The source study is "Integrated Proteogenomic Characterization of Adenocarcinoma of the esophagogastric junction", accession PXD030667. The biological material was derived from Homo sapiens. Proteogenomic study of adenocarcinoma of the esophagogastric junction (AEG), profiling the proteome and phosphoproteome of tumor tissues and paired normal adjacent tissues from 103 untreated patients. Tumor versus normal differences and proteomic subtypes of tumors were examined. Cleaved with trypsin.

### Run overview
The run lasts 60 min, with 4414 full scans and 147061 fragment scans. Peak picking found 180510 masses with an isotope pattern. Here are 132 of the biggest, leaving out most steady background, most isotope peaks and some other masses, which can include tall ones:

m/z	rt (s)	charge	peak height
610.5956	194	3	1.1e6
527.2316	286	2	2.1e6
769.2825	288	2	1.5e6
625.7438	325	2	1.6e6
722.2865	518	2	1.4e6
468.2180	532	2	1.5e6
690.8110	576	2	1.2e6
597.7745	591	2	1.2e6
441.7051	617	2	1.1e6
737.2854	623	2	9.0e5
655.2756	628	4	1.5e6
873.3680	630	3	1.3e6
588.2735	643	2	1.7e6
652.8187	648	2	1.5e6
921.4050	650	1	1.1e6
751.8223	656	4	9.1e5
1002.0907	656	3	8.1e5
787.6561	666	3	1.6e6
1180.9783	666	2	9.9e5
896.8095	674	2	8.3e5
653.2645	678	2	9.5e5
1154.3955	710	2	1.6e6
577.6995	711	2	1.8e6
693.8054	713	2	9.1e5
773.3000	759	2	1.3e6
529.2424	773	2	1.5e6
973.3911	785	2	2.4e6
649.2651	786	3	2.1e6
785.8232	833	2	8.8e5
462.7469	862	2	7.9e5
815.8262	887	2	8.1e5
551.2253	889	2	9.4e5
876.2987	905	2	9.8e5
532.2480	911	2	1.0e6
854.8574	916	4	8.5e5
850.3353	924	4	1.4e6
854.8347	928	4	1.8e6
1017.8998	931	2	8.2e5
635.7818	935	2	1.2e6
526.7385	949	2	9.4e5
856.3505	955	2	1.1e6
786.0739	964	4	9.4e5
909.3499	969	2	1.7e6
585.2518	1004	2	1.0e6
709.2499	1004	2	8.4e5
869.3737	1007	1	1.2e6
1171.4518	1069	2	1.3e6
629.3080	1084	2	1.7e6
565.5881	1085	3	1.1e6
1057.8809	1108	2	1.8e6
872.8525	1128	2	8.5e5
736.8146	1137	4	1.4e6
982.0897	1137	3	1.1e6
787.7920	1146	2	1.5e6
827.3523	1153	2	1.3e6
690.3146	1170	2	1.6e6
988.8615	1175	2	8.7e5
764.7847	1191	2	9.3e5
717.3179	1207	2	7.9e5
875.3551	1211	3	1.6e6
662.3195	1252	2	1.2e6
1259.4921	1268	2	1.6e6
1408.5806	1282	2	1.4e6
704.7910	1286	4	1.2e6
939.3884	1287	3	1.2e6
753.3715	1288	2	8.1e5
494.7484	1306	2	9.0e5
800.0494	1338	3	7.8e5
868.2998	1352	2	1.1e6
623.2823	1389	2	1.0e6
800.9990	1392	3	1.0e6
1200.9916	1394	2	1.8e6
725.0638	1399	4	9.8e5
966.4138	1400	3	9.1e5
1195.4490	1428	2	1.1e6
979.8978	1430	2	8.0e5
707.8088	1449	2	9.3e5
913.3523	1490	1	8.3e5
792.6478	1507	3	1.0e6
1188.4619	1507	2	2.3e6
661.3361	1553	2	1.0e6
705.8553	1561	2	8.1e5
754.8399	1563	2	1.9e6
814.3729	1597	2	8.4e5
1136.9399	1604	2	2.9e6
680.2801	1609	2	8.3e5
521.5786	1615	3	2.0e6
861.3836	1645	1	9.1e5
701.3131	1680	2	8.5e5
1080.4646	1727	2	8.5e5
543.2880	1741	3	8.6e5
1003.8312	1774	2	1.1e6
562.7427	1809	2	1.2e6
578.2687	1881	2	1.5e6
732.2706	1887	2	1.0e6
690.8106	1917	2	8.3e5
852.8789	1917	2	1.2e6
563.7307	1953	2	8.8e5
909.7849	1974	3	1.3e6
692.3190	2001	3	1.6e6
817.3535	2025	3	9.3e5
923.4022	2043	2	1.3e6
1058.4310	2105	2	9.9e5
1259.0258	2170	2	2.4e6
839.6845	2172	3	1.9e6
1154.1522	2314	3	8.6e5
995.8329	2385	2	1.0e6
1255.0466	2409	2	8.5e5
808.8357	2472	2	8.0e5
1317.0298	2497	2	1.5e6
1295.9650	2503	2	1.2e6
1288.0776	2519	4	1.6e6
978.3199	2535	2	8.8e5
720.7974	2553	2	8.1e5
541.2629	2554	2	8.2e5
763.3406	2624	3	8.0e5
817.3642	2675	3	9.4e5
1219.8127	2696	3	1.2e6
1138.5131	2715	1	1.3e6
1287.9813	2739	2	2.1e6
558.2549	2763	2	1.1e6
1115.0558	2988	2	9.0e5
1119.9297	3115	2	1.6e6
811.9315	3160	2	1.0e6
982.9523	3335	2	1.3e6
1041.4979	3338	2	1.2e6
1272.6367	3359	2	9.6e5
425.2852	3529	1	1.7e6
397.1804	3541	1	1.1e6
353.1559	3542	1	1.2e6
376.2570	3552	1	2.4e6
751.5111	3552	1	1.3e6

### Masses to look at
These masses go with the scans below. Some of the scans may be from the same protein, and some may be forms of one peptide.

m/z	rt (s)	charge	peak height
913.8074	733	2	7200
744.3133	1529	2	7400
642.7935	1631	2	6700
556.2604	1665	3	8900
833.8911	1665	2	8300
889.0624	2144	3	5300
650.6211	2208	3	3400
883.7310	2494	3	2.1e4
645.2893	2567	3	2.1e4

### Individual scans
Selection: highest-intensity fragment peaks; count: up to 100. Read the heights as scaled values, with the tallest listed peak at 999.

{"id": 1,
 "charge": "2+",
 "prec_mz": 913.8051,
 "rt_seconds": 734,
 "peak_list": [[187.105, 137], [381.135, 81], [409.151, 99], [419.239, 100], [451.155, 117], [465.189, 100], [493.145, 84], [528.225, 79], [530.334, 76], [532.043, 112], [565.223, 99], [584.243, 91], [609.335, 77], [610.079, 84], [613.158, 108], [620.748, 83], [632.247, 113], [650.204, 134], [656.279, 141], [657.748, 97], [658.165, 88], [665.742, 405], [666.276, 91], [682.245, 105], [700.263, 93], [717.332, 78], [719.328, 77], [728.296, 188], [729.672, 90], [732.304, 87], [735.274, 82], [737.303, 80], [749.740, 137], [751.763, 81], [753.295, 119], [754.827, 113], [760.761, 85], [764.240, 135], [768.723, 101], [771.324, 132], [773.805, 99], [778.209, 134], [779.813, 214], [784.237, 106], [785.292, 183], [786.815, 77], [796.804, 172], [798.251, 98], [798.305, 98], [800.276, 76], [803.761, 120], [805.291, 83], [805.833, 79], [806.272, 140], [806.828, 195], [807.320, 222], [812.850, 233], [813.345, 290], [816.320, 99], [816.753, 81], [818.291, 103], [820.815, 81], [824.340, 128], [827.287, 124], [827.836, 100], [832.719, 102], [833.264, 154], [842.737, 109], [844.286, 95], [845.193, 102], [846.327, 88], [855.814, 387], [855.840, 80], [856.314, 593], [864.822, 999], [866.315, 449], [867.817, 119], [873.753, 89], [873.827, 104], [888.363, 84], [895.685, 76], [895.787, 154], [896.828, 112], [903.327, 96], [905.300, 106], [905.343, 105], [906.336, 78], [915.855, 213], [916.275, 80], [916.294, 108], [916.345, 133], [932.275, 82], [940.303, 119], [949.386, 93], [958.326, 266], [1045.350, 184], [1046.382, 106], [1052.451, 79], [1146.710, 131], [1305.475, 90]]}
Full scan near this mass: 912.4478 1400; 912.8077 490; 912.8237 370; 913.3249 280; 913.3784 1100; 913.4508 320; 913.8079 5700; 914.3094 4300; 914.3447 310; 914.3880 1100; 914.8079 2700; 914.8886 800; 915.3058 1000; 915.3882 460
Proposed peptide: VDDS(ph)PSTSGGSS(ph)DGDQR (prob. 0.45); or VDDS(ph)PSTSGGS(ph)SDGDQR (prob. 0.45)
Protein: Ubiquitin-conjugating enzyme E2 E2 (UBE2E2, Q96LR5)
What each peak is (top candidate):
a2 187.105
y8(2+) 451.155
y13(2+) 665.742
y14-98(2+) 700.263
b7-18 764.240
b8-98 771.324
y15-17(2+) 798.251
y7 844.286
p-98(2+) 864.822
p-17(2+) 905.300
y9-18 940.303
y9 958.326
y10 1045.350

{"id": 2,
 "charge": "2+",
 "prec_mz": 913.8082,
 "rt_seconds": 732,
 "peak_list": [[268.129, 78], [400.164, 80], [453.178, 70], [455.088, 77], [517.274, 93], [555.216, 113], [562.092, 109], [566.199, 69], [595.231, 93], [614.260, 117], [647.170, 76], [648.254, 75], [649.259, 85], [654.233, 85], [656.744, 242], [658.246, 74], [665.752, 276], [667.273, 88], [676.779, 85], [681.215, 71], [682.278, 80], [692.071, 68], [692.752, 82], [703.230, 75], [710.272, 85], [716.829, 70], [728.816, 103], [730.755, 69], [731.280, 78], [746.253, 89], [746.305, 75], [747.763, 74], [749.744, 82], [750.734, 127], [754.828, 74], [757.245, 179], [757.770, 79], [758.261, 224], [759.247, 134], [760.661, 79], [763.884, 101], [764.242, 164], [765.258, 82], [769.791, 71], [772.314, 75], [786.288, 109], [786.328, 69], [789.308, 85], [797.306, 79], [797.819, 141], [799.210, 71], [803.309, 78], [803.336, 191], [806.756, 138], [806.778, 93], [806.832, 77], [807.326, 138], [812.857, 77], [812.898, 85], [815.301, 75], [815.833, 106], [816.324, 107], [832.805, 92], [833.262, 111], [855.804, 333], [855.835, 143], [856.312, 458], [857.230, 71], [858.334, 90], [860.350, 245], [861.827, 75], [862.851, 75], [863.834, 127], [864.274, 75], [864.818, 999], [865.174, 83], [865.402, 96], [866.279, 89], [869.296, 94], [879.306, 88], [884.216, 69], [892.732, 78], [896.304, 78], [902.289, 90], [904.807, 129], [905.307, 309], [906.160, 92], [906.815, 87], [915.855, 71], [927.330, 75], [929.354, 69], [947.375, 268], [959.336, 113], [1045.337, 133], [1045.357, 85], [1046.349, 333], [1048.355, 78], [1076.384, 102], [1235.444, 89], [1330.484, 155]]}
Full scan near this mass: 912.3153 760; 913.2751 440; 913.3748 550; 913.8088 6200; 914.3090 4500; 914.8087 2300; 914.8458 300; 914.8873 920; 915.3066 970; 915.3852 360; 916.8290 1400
Proposed peptide: VDDS(ph)PSTSGGSS(ph)DGDQR (prob. 0.75); or VDDS(ph)PSTSGGS(ph)SDGDQR (prob. 0.20)
Protein: Ubiquitin-conjugating enzyme E2 E2 (UBE2E2, Q96LR5)
What each peak is (top candidate):
y13-18(2+) 656.744
y13(2+) 665.752
b6 681.215
y7-98 746.305
y6 757.245
y15-98(2+) 757.770
b7-18 764.242
y8-98 803.336
y15(2+) 806.756
y16-98(2+) 815.301
y9-98 860.350
y16(2+) 864.274
p-98(2+) 864.818
b8 869.296
p-18(2+) 904.807
p-17(2+) 905.307
y10-98 947.375
y10 1045.357
y13 1330.484

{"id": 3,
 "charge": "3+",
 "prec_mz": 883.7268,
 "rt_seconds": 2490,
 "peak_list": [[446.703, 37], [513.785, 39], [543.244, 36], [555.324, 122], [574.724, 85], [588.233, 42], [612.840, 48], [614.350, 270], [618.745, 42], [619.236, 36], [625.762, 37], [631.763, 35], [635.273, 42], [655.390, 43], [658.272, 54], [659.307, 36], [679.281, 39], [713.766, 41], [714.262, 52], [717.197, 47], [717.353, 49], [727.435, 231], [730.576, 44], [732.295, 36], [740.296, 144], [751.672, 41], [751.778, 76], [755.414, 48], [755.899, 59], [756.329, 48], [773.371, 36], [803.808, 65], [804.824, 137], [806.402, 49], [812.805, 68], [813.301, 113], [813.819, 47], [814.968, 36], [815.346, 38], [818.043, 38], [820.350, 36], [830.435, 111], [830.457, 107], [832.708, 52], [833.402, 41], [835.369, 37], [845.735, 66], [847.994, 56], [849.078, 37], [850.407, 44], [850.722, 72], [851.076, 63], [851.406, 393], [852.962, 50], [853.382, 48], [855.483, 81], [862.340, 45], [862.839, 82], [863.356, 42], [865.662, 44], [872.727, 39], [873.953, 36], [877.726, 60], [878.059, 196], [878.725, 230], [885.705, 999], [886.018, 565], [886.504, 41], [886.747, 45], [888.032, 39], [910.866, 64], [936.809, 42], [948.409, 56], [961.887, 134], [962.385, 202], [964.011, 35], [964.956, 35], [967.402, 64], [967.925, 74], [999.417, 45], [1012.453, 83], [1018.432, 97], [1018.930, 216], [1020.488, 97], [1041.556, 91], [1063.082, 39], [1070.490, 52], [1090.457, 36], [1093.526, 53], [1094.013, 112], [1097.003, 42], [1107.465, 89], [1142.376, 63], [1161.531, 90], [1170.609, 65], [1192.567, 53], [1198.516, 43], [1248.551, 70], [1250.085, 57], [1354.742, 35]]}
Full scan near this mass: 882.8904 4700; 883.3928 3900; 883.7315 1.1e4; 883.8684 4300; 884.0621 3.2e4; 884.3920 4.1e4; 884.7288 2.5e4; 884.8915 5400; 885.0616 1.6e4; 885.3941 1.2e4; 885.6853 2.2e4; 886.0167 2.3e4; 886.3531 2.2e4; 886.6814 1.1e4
Proposed peptide: TPEEMKHSQS(ph)MIEDAQLPLEQK (prob. 0.70); or TPEEMKHS(ph)QSMIEDAQLPLEQK (prob. 0.25)
Protein: Ras GTPase-activating-like protein IQGAP2 (IQGAP2, Q13576)
What each peak is (top candidate):
b5 588.233
y5 614.350
y6 727.435
b12(2+) 740.296
b13(2+) 804.824
y14-98(2+) 806.402
b7-18 835.369
p-98(3+) 851.076
b7 853.382
y7 855.483
b14(2+) 862.340
b14(2+)+i 862.839
p-18(3+) 877.726
p-17(3+) 878.059
b16(2+) 961.887
b16(2+)+i 962.385
b17(2+) 1018.432
b17(2+)+i 1018.930
y9 1041.556
y18(2+) 1097.003
y19(2+) 1161.531
y10 1170.609

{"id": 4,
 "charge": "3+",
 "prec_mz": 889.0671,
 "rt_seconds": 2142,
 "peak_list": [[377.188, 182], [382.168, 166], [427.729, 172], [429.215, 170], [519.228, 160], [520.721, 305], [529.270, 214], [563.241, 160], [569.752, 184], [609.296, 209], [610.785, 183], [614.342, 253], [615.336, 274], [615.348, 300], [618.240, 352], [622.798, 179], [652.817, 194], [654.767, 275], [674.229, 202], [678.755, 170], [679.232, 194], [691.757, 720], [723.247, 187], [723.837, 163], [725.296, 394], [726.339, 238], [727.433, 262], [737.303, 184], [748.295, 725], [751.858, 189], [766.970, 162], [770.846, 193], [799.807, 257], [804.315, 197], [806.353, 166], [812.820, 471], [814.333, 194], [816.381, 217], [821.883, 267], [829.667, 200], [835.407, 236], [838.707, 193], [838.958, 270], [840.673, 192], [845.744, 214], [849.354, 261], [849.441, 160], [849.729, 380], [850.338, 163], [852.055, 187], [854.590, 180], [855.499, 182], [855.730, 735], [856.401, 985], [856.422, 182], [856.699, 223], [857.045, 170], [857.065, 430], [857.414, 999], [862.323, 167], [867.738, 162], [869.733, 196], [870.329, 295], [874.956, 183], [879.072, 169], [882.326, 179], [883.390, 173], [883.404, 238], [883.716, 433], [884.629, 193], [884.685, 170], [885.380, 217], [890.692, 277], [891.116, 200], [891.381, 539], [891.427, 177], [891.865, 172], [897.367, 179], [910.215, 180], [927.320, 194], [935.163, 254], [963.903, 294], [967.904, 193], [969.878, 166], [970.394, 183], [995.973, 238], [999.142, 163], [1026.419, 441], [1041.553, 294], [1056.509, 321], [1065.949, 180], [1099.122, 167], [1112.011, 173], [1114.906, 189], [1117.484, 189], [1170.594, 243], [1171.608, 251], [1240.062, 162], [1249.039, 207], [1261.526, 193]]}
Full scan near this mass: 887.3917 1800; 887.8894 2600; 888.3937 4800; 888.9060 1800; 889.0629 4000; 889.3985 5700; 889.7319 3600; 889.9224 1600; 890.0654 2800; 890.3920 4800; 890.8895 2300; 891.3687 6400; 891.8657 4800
Proposed peptide: T(ph)PEEMKHSQSM(ox)IEDAQLPLEQK (prob. 0.85)
Protein: Ras GTPase-activating-like protein IQGAP2 (IQGAP2, Q13576)
What each peak is:
y5 614.342
b10(2+) 618.240
b11(2+) 691.757
y6 727.433
b12(2+) 748.295
b13-17(2+) 804.315
b13(2+) 812.820
y7 855.499
p-98(3+) 856.401
b14(2+) 870.329
p-17(3+) 883.390
b16(2+) 969.878
b17(2+) 1026.419
y9 1041.553
y18-17(2+) 1056.509
b18-18(2+) 1065.949
y10 1170.594

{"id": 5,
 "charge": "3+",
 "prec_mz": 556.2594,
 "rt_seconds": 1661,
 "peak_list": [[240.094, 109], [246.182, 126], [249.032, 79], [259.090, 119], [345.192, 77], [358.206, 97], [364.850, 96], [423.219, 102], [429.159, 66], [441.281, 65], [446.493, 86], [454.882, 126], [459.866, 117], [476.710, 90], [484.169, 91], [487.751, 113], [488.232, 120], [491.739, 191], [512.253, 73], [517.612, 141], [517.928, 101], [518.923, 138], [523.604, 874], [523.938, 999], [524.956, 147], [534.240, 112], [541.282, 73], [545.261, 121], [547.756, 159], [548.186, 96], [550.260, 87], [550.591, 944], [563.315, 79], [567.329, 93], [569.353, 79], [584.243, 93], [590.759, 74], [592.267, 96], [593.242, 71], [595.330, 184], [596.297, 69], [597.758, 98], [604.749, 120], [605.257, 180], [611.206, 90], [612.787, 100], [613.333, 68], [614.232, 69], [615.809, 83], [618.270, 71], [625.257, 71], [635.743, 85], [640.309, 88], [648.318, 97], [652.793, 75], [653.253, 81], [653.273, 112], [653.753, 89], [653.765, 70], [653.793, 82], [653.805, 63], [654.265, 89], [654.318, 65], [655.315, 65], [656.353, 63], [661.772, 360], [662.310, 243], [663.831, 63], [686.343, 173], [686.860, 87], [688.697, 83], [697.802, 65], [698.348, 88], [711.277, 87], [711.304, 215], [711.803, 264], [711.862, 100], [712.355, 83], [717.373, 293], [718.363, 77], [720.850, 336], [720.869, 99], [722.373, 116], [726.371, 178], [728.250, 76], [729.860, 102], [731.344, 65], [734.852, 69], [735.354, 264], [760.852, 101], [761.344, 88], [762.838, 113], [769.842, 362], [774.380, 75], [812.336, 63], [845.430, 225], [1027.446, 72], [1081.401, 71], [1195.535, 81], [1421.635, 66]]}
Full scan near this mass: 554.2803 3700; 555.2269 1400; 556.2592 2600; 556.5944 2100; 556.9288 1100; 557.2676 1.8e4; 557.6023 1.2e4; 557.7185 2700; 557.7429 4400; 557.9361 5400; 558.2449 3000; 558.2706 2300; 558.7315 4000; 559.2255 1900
Proposed peptide: KS(ph)FLHEQEENVVK (prob. 0.99)
Protein: Ras GTPase-activating-like protein IQGAP2 (IQGAP2, Q13576)
What each peak is:
y2 246.182
internal-EE 259.090
b3-98 345.192
y7(2+) 423.219
y4-18 441.281
p-98(3+) 523.604
p-98(3+)+i 523.938
y9-17(2+) 547.756
p-18(3+) 550.260
p-17(3+) 550.591
b5-98 595.330
b9(2+) 604.749
b10-98(2+) 612.787
b10-17(2+) 653.253
b10-17(2+)+i 653.753
b10(2+) 661.772
b11-98(2+) 662.310
y11(2+) 686.343
b11(2+) 711.304
b11(2+)+i 711.803
y6 717.373
y12-98(2+) 720.850
y12(2+) 769.842
y7 845.430

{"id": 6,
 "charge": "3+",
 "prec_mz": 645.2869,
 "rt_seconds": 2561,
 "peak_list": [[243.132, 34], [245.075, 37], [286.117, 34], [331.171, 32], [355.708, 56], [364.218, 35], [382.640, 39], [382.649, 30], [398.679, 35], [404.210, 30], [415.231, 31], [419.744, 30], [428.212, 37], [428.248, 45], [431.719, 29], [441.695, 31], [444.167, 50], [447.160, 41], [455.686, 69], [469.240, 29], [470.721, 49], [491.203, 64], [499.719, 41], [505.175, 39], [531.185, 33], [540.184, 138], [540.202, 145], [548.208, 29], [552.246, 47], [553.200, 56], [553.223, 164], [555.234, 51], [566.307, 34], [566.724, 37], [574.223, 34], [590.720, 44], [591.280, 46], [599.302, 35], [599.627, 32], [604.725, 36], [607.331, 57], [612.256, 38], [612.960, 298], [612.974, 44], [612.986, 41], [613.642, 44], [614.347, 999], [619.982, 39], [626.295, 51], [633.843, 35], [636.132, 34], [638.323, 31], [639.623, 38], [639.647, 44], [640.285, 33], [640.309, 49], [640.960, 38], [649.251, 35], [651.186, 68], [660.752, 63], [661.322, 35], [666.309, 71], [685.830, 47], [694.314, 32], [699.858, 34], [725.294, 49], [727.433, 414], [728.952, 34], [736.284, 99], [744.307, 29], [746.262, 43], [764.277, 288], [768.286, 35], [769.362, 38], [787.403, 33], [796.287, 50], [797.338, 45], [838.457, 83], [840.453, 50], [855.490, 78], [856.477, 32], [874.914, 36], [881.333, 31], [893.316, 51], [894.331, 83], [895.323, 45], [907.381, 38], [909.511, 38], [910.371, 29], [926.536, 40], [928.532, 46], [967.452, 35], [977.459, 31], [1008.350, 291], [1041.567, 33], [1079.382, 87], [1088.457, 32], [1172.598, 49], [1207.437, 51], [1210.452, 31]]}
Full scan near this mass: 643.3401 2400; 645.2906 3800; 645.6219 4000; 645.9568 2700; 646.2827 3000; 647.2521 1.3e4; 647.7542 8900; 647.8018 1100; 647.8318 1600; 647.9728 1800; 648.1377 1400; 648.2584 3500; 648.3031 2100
Relative to scan 4, this peptide measures about 731.34 Da lighter. The peaks in common include that scan's y5, y6, y7 and y9. Moved by the same mass, divided by the ion's charge: scan 4's b13(2+) to 447.160 (b7(2+) here), b17(2+) to 660.752 (b11(2+) here).
Proposed peptide: HSQS(ph)MIEDAQLPLEQK (prob. 0.50); or HS(ph)QSMIEDAQLPLEQK (prob. 0.45)
Protein: Ras GTPase-activating-like protein IQGAP2 (IQGAP2, Q13576)
What each peak is (top candidate):
internal-IE 243.132
internal-ED 245.075
y6-17(2+) 355.708
y6(2+) 364.218
b6(2+) 382.640
y3 404.210
y7-17(2+) 419.744
internal-DAQL 428.212
y7(2+) 428.248
internal-EDAQ 444.167
b7(2+) 447.160
b8-98(2+) 455.686
b9-98(2+) 491.203
b9-18(2+) 531.185
internal-QS(ph)MI 540.184
b9(2+) 540.202
b5-98 553.223
b10-98(2+) 555.234
y5 614.347
y11-17(2+) 633.843
p-17(3+) 639.623
b5 651.186
b11(2+) 660.752
b6-98 666.309
y6 727.433
a6 736.284
b6-18 746.262
b6 764.277
y7-17 838.457
y7 855.490
b7 893.316
y8-17 909.511
b8-98 910.371
y8 926.536
b8 1008.350
y9 1041.567
b9 1079.382
b10 1207.437

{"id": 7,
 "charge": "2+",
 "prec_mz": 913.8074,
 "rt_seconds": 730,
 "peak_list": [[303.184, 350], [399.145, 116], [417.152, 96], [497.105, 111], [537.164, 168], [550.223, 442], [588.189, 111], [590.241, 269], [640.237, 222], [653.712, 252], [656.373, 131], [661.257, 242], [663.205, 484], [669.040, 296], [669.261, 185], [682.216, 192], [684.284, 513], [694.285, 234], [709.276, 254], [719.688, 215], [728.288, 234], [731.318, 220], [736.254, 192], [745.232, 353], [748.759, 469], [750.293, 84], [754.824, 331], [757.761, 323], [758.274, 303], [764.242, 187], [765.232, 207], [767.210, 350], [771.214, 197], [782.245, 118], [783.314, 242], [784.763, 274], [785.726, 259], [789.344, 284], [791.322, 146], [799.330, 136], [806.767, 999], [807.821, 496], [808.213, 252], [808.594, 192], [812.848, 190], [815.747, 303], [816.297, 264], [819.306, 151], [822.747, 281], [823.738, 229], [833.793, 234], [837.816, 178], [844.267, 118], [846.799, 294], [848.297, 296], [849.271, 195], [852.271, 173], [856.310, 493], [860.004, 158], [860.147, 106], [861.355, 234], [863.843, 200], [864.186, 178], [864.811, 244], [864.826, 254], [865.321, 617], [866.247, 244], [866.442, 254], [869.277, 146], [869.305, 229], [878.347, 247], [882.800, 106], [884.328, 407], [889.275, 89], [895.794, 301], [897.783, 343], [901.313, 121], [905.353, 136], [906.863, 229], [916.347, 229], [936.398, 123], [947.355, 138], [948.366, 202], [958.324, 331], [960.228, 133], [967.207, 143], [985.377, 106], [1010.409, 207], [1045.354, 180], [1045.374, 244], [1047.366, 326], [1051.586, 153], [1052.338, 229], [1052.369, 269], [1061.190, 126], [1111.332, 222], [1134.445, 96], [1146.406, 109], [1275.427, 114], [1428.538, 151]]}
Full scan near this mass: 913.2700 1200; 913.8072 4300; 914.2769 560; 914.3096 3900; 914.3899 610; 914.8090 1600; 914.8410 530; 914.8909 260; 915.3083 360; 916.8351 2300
Proposed peptide: VDDS(ph)PSTSGGSS(ph)DGDQR (prob. 0.45); or VDDSPS(ph)TSGGSS(ph)DGDQR (prob. 0.25); or VDDS(ph)PSTSGGS(ph)SDGDQR (prob. 0.15); or VDDSPS(ph)TSGGS(ph)SDGDQR (prob. 0.10)
Protein: Ubiquitin-conjugating enzyme E2 E2 (UBE2E2, Q96LR5)
What each peak is (top candidate):
b4-98 399.145
y5 590.241
b6-18 663.205
b7-98 684.284
y15-98(2+) 757.761
b7-18 764.242
b7 782.245
y15(2+) 806.767
y7 844.267
p-98(2+) 864.826
b8 869.305
y8 901.313
y9 958.324
y10 1045.354
b11-18 1052.369
y11 1146.406

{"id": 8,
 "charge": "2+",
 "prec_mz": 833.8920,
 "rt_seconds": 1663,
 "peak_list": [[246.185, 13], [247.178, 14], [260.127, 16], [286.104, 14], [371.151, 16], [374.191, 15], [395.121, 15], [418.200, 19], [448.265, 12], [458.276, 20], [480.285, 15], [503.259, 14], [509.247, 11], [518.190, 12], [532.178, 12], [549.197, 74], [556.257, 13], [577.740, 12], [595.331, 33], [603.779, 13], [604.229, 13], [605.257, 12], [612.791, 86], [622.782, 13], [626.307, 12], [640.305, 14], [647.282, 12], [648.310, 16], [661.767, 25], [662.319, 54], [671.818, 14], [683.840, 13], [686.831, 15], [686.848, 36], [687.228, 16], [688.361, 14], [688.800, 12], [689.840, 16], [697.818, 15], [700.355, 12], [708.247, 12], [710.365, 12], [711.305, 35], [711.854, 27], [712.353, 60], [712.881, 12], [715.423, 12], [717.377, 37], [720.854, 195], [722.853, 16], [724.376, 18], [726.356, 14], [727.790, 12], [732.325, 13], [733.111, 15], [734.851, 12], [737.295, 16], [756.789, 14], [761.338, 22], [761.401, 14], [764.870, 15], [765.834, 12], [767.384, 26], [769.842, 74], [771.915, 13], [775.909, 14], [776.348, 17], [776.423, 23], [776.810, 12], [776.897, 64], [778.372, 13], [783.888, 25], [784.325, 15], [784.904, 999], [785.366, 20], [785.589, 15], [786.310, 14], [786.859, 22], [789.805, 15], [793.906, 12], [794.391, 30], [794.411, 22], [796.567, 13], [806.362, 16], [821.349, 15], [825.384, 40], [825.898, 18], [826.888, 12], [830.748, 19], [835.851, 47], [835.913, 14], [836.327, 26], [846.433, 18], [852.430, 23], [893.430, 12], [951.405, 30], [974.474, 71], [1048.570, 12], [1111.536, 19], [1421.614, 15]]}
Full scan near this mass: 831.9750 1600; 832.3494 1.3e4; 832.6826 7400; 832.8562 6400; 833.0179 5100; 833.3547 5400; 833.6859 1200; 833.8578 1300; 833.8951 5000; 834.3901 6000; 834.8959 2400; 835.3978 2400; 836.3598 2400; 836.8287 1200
Same neutral mass as scan 5, in a different charge state and at about the same time. Recurring here: that scan's b10(2+), b11(2+), y2, y6 and y12(2+).
Proposed peptide: KS(ph)FLHEQEENVVK (prob. 0.99)
Protein: Ras GTPase-activating-like protein IQGAP2 (IQGAP2, Q13576)
What each peak is:
y2 246.185
b4-98 458.276
b4 556.257
b5-98 595.331
b10-98(2+) 612.791
b10(2+) 661.767
b11-98(2+) 662.319
y6-17 700.355
b11(2+) 711.305
b12-98(2+) 711.854
y6 717.377
y12-98(2+) 720.854
b6-98 724.376
y12-17(2+) 761.338
y12(2+) 769.842
p-98(2+) 784.904
p-17(2+) 825.384
b7-98 852.430
y8 974.474
y9 1111.536
b11 1421.614

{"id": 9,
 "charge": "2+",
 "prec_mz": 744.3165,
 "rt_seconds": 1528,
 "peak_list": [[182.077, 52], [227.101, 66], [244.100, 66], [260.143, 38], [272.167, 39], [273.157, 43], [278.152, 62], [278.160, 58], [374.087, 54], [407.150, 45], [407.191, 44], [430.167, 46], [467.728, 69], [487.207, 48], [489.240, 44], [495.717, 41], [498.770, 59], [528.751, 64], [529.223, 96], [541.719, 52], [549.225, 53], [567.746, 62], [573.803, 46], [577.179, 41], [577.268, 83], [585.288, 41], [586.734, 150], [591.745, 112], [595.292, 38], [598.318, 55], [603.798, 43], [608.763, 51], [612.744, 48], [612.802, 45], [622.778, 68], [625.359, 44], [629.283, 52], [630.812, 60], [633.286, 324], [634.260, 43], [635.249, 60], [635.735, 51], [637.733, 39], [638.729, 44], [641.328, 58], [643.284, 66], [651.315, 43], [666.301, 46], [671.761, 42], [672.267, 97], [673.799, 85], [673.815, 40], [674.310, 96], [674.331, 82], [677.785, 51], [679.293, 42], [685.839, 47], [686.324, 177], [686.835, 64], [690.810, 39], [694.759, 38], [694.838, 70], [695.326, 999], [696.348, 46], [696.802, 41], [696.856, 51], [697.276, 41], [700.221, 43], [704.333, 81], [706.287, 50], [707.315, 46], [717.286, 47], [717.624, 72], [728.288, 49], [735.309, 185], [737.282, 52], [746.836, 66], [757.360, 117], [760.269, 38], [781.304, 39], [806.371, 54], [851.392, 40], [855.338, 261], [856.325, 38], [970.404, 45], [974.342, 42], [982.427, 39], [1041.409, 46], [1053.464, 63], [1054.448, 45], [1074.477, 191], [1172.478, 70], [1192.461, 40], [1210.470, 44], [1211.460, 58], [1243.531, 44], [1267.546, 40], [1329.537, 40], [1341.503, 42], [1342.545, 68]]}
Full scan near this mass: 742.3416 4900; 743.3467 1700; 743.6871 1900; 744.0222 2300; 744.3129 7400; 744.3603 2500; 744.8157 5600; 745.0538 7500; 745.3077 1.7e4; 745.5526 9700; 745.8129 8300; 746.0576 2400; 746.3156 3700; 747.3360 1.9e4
Proposed peptide: AMIDSRT(ph)PEEMK (prob. 0.80); or AMIDS(ph)RTPEEMK (prob. 0.15)
Protein: Ras GTPase-activating-like protein IQGAP2 (IQGAP2, Q13576)
What each peak is (top candidate):
y2-18 260.143
y2 278.152
y3 407.191
y8(2+) 529.223
y9(2+) 586.734
y5 633.286
y10(2+) 643.284
b6 674.331
p-98(2+) 695.326
p-18(2+) 735.309
b7-98 757.360
b7 855.338
y7 970.404
y9-98 1074.477
y9 1172.478
b10-18 1192.461
b10 1210.470
b11-98 1243.531
y10-18 1267.546
b11 1341.503

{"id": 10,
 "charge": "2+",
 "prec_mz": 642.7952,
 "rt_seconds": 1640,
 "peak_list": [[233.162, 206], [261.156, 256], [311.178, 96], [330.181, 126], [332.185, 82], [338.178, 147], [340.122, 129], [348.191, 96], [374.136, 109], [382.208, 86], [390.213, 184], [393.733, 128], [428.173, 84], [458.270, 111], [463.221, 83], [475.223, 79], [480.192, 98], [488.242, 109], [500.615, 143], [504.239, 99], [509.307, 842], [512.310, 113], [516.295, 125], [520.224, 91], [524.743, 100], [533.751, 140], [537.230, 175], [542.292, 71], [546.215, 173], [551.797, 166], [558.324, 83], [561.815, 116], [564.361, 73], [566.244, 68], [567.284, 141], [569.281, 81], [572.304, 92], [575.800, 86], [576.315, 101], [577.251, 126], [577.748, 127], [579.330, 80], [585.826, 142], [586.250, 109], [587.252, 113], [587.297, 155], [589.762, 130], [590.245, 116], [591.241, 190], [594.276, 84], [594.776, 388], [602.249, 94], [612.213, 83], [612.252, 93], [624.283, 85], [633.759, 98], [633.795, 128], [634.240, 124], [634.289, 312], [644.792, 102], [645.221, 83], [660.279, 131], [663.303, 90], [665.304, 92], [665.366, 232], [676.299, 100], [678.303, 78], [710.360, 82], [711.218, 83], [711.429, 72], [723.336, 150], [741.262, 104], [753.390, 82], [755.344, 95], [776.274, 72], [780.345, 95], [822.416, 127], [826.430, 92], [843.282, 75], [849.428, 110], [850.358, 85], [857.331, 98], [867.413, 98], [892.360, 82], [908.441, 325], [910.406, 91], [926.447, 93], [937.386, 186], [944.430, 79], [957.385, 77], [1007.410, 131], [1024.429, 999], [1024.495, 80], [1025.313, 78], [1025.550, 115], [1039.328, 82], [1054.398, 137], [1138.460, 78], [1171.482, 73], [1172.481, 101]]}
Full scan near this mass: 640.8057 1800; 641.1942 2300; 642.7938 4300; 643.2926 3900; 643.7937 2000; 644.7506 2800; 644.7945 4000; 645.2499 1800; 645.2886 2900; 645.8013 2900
Proposed peptide: LFSSSSS(ph)PPPAK (prob. 0.85); or LFSSS(ph)SSPPPAK (prob. 0.10); or LFSSSS(ph)SPPPAK (prob. 0.05)
Protein: C-Jun-amino-terminal kinase-interacting protein 3 (MAPK8IP3, Q9UPT6)
What each peak is (top candidate):
a2 233.162
b2 261.156
b3-18 330.181
b3 348.191
b5-18 504.239
y5 509.307
y11-18(2+) 577.251
y11-17(2+) 577.748
y11(2+) 586.250
p-18(2+) 633.795
p-17(2+) 634.289
y7-98 665.366
y6 676.299
b7-98 678.303
b7 776.274
y8 850.358
y10-98 926.447
y9 937.386
y10-17 1007.410
y10 1024.429
b11 1138.460
y11 1171.482
y11+i 1172.481

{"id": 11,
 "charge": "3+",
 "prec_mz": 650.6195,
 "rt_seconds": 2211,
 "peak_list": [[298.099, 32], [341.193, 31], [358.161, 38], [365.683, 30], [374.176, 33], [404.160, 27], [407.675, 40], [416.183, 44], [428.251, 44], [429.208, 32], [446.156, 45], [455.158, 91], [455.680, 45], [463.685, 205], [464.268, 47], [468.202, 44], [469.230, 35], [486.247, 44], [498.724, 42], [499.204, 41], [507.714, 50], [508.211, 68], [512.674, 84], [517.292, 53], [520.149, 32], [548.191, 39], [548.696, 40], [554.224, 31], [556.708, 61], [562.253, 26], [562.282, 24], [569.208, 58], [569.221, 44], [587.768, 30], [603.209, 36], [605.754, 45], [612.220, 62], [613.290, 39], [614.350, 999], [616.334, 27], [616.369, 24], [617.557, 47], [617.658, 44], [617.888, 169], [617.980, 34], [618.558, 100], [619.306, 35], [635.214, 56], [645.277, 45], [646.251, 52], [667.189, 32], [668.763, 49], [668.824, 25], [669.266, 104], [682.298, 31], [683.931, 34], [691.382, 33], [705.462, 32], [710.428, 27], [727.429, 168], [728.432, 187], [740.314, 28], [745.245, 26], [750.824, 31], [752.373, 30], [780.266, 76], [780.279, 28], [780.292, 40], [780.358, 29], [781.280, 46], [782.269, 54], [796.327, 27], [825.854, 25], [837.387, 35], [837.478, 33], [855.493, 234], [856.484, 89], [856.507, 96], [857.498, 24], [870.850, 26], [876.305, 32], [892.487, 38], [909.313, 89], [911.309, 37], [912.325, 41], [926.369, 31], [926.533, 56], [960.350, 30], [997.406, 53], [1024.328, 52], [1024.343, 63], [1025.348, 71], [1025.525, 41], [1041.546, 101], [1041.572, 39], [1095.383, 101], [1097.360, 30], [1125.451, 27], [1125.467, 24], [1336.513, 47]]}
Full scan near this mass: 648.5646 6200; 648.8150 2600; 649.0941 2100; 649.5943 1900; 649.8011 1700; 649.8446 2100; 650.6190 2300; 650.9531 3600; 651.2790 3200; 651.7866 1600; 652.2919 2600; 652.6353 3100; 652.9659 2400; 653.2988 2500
Compared with scan 4, this peptide measures about 715.34 Da lighter. The peaks in common include that scan's y5, y6, y7 and y9. Moved by the same mass, divided by the ion's charge: scan 4's b13(2+) to 455.158 (b7(2+) here), b16(2+) to 612.220 (b10(2+) here), b17(2+) to 668.763 (b11(2+) here).
Proposed peptide: HS(ph)QSM(ox)IEDAQLPLEQK (prob. 0.60); or HSQS(ph)M(ox)IEDAQLPLEQK (prob. 0.35)
Protein: Ras GTPase-activating-like protein IQGAP2 (IQGAP2, Q13576)
What each peak is (top candidate):
internal-IED 358.161
y7(2+) 428.251
b7-18(2+) 446.156
b7(2+) 455.158
b8-98(2+) 463.685
b9-98(2+) 499.204
b8(2+) 512.674
y4 517.292
b4 520.149
b9(2+) 548.191
b9(2+)+i 548.696
b5-98 569.208
b10-18(2+) 603.209
b10(2+) 612.220
y5 614.350
p-98(3+) 617.980
b5 667.189
b11(2+) 668.763
b6-98 682.298
y6 727.429
b6 780.279
y7-18 837.478
y7 855.493
b7 909.313
b8-98 926.369
y8 926.533
b9-98 997.406
b8 1024.343
b8+i 1025.348
y9 1041.546
b9 1095.383
b10-98 1125.467
b11 1336.513

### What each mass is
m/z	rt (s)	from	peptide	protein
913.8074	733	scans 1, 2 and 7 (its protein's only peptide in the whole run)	VDDS(ph)PSTSGGSS(ph)DGDQR (site uncertain)	UBE2E2 (rests on one peptide)
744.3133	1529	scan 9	AMIDSRT(ph)PEEMK (site uncertain)	IQGAP2
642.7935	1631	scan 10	LFSSSSS(ph)PPPAK (site uncertain)	MAPK8IP3
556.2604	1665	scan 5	KS(ph)FLHEQEENVVK	IQGAP2
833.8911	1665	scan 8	KS(ph)FLHEQEENVVK	IQGAP2
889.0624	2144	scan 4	T(ph)PEEMKHSQSM(ox)IEDAQLPLEQK	IQGAP2
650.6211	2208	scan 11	HS(ph)QSM(ox)IEDAQLPLEQK (site uncertain)	IQGAP2
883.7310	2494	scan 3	TPEEMKHSQS(ph)MIEDAQLPLEQK (site uncertain)	IQGAP2
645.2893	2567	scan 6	HSQS(ph)MIEDAQLPLEQK (site uncertain)	IQGAP2

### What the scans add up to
- Scans 3, 4, 5, 6, 8, 9 and 11: 4 peptides of Ras GTPase-activating-like protein IQGAP2 (IQGAP2, Q13576). These scans cover residues 684-696 and 1343-1370 of its 1575 residues.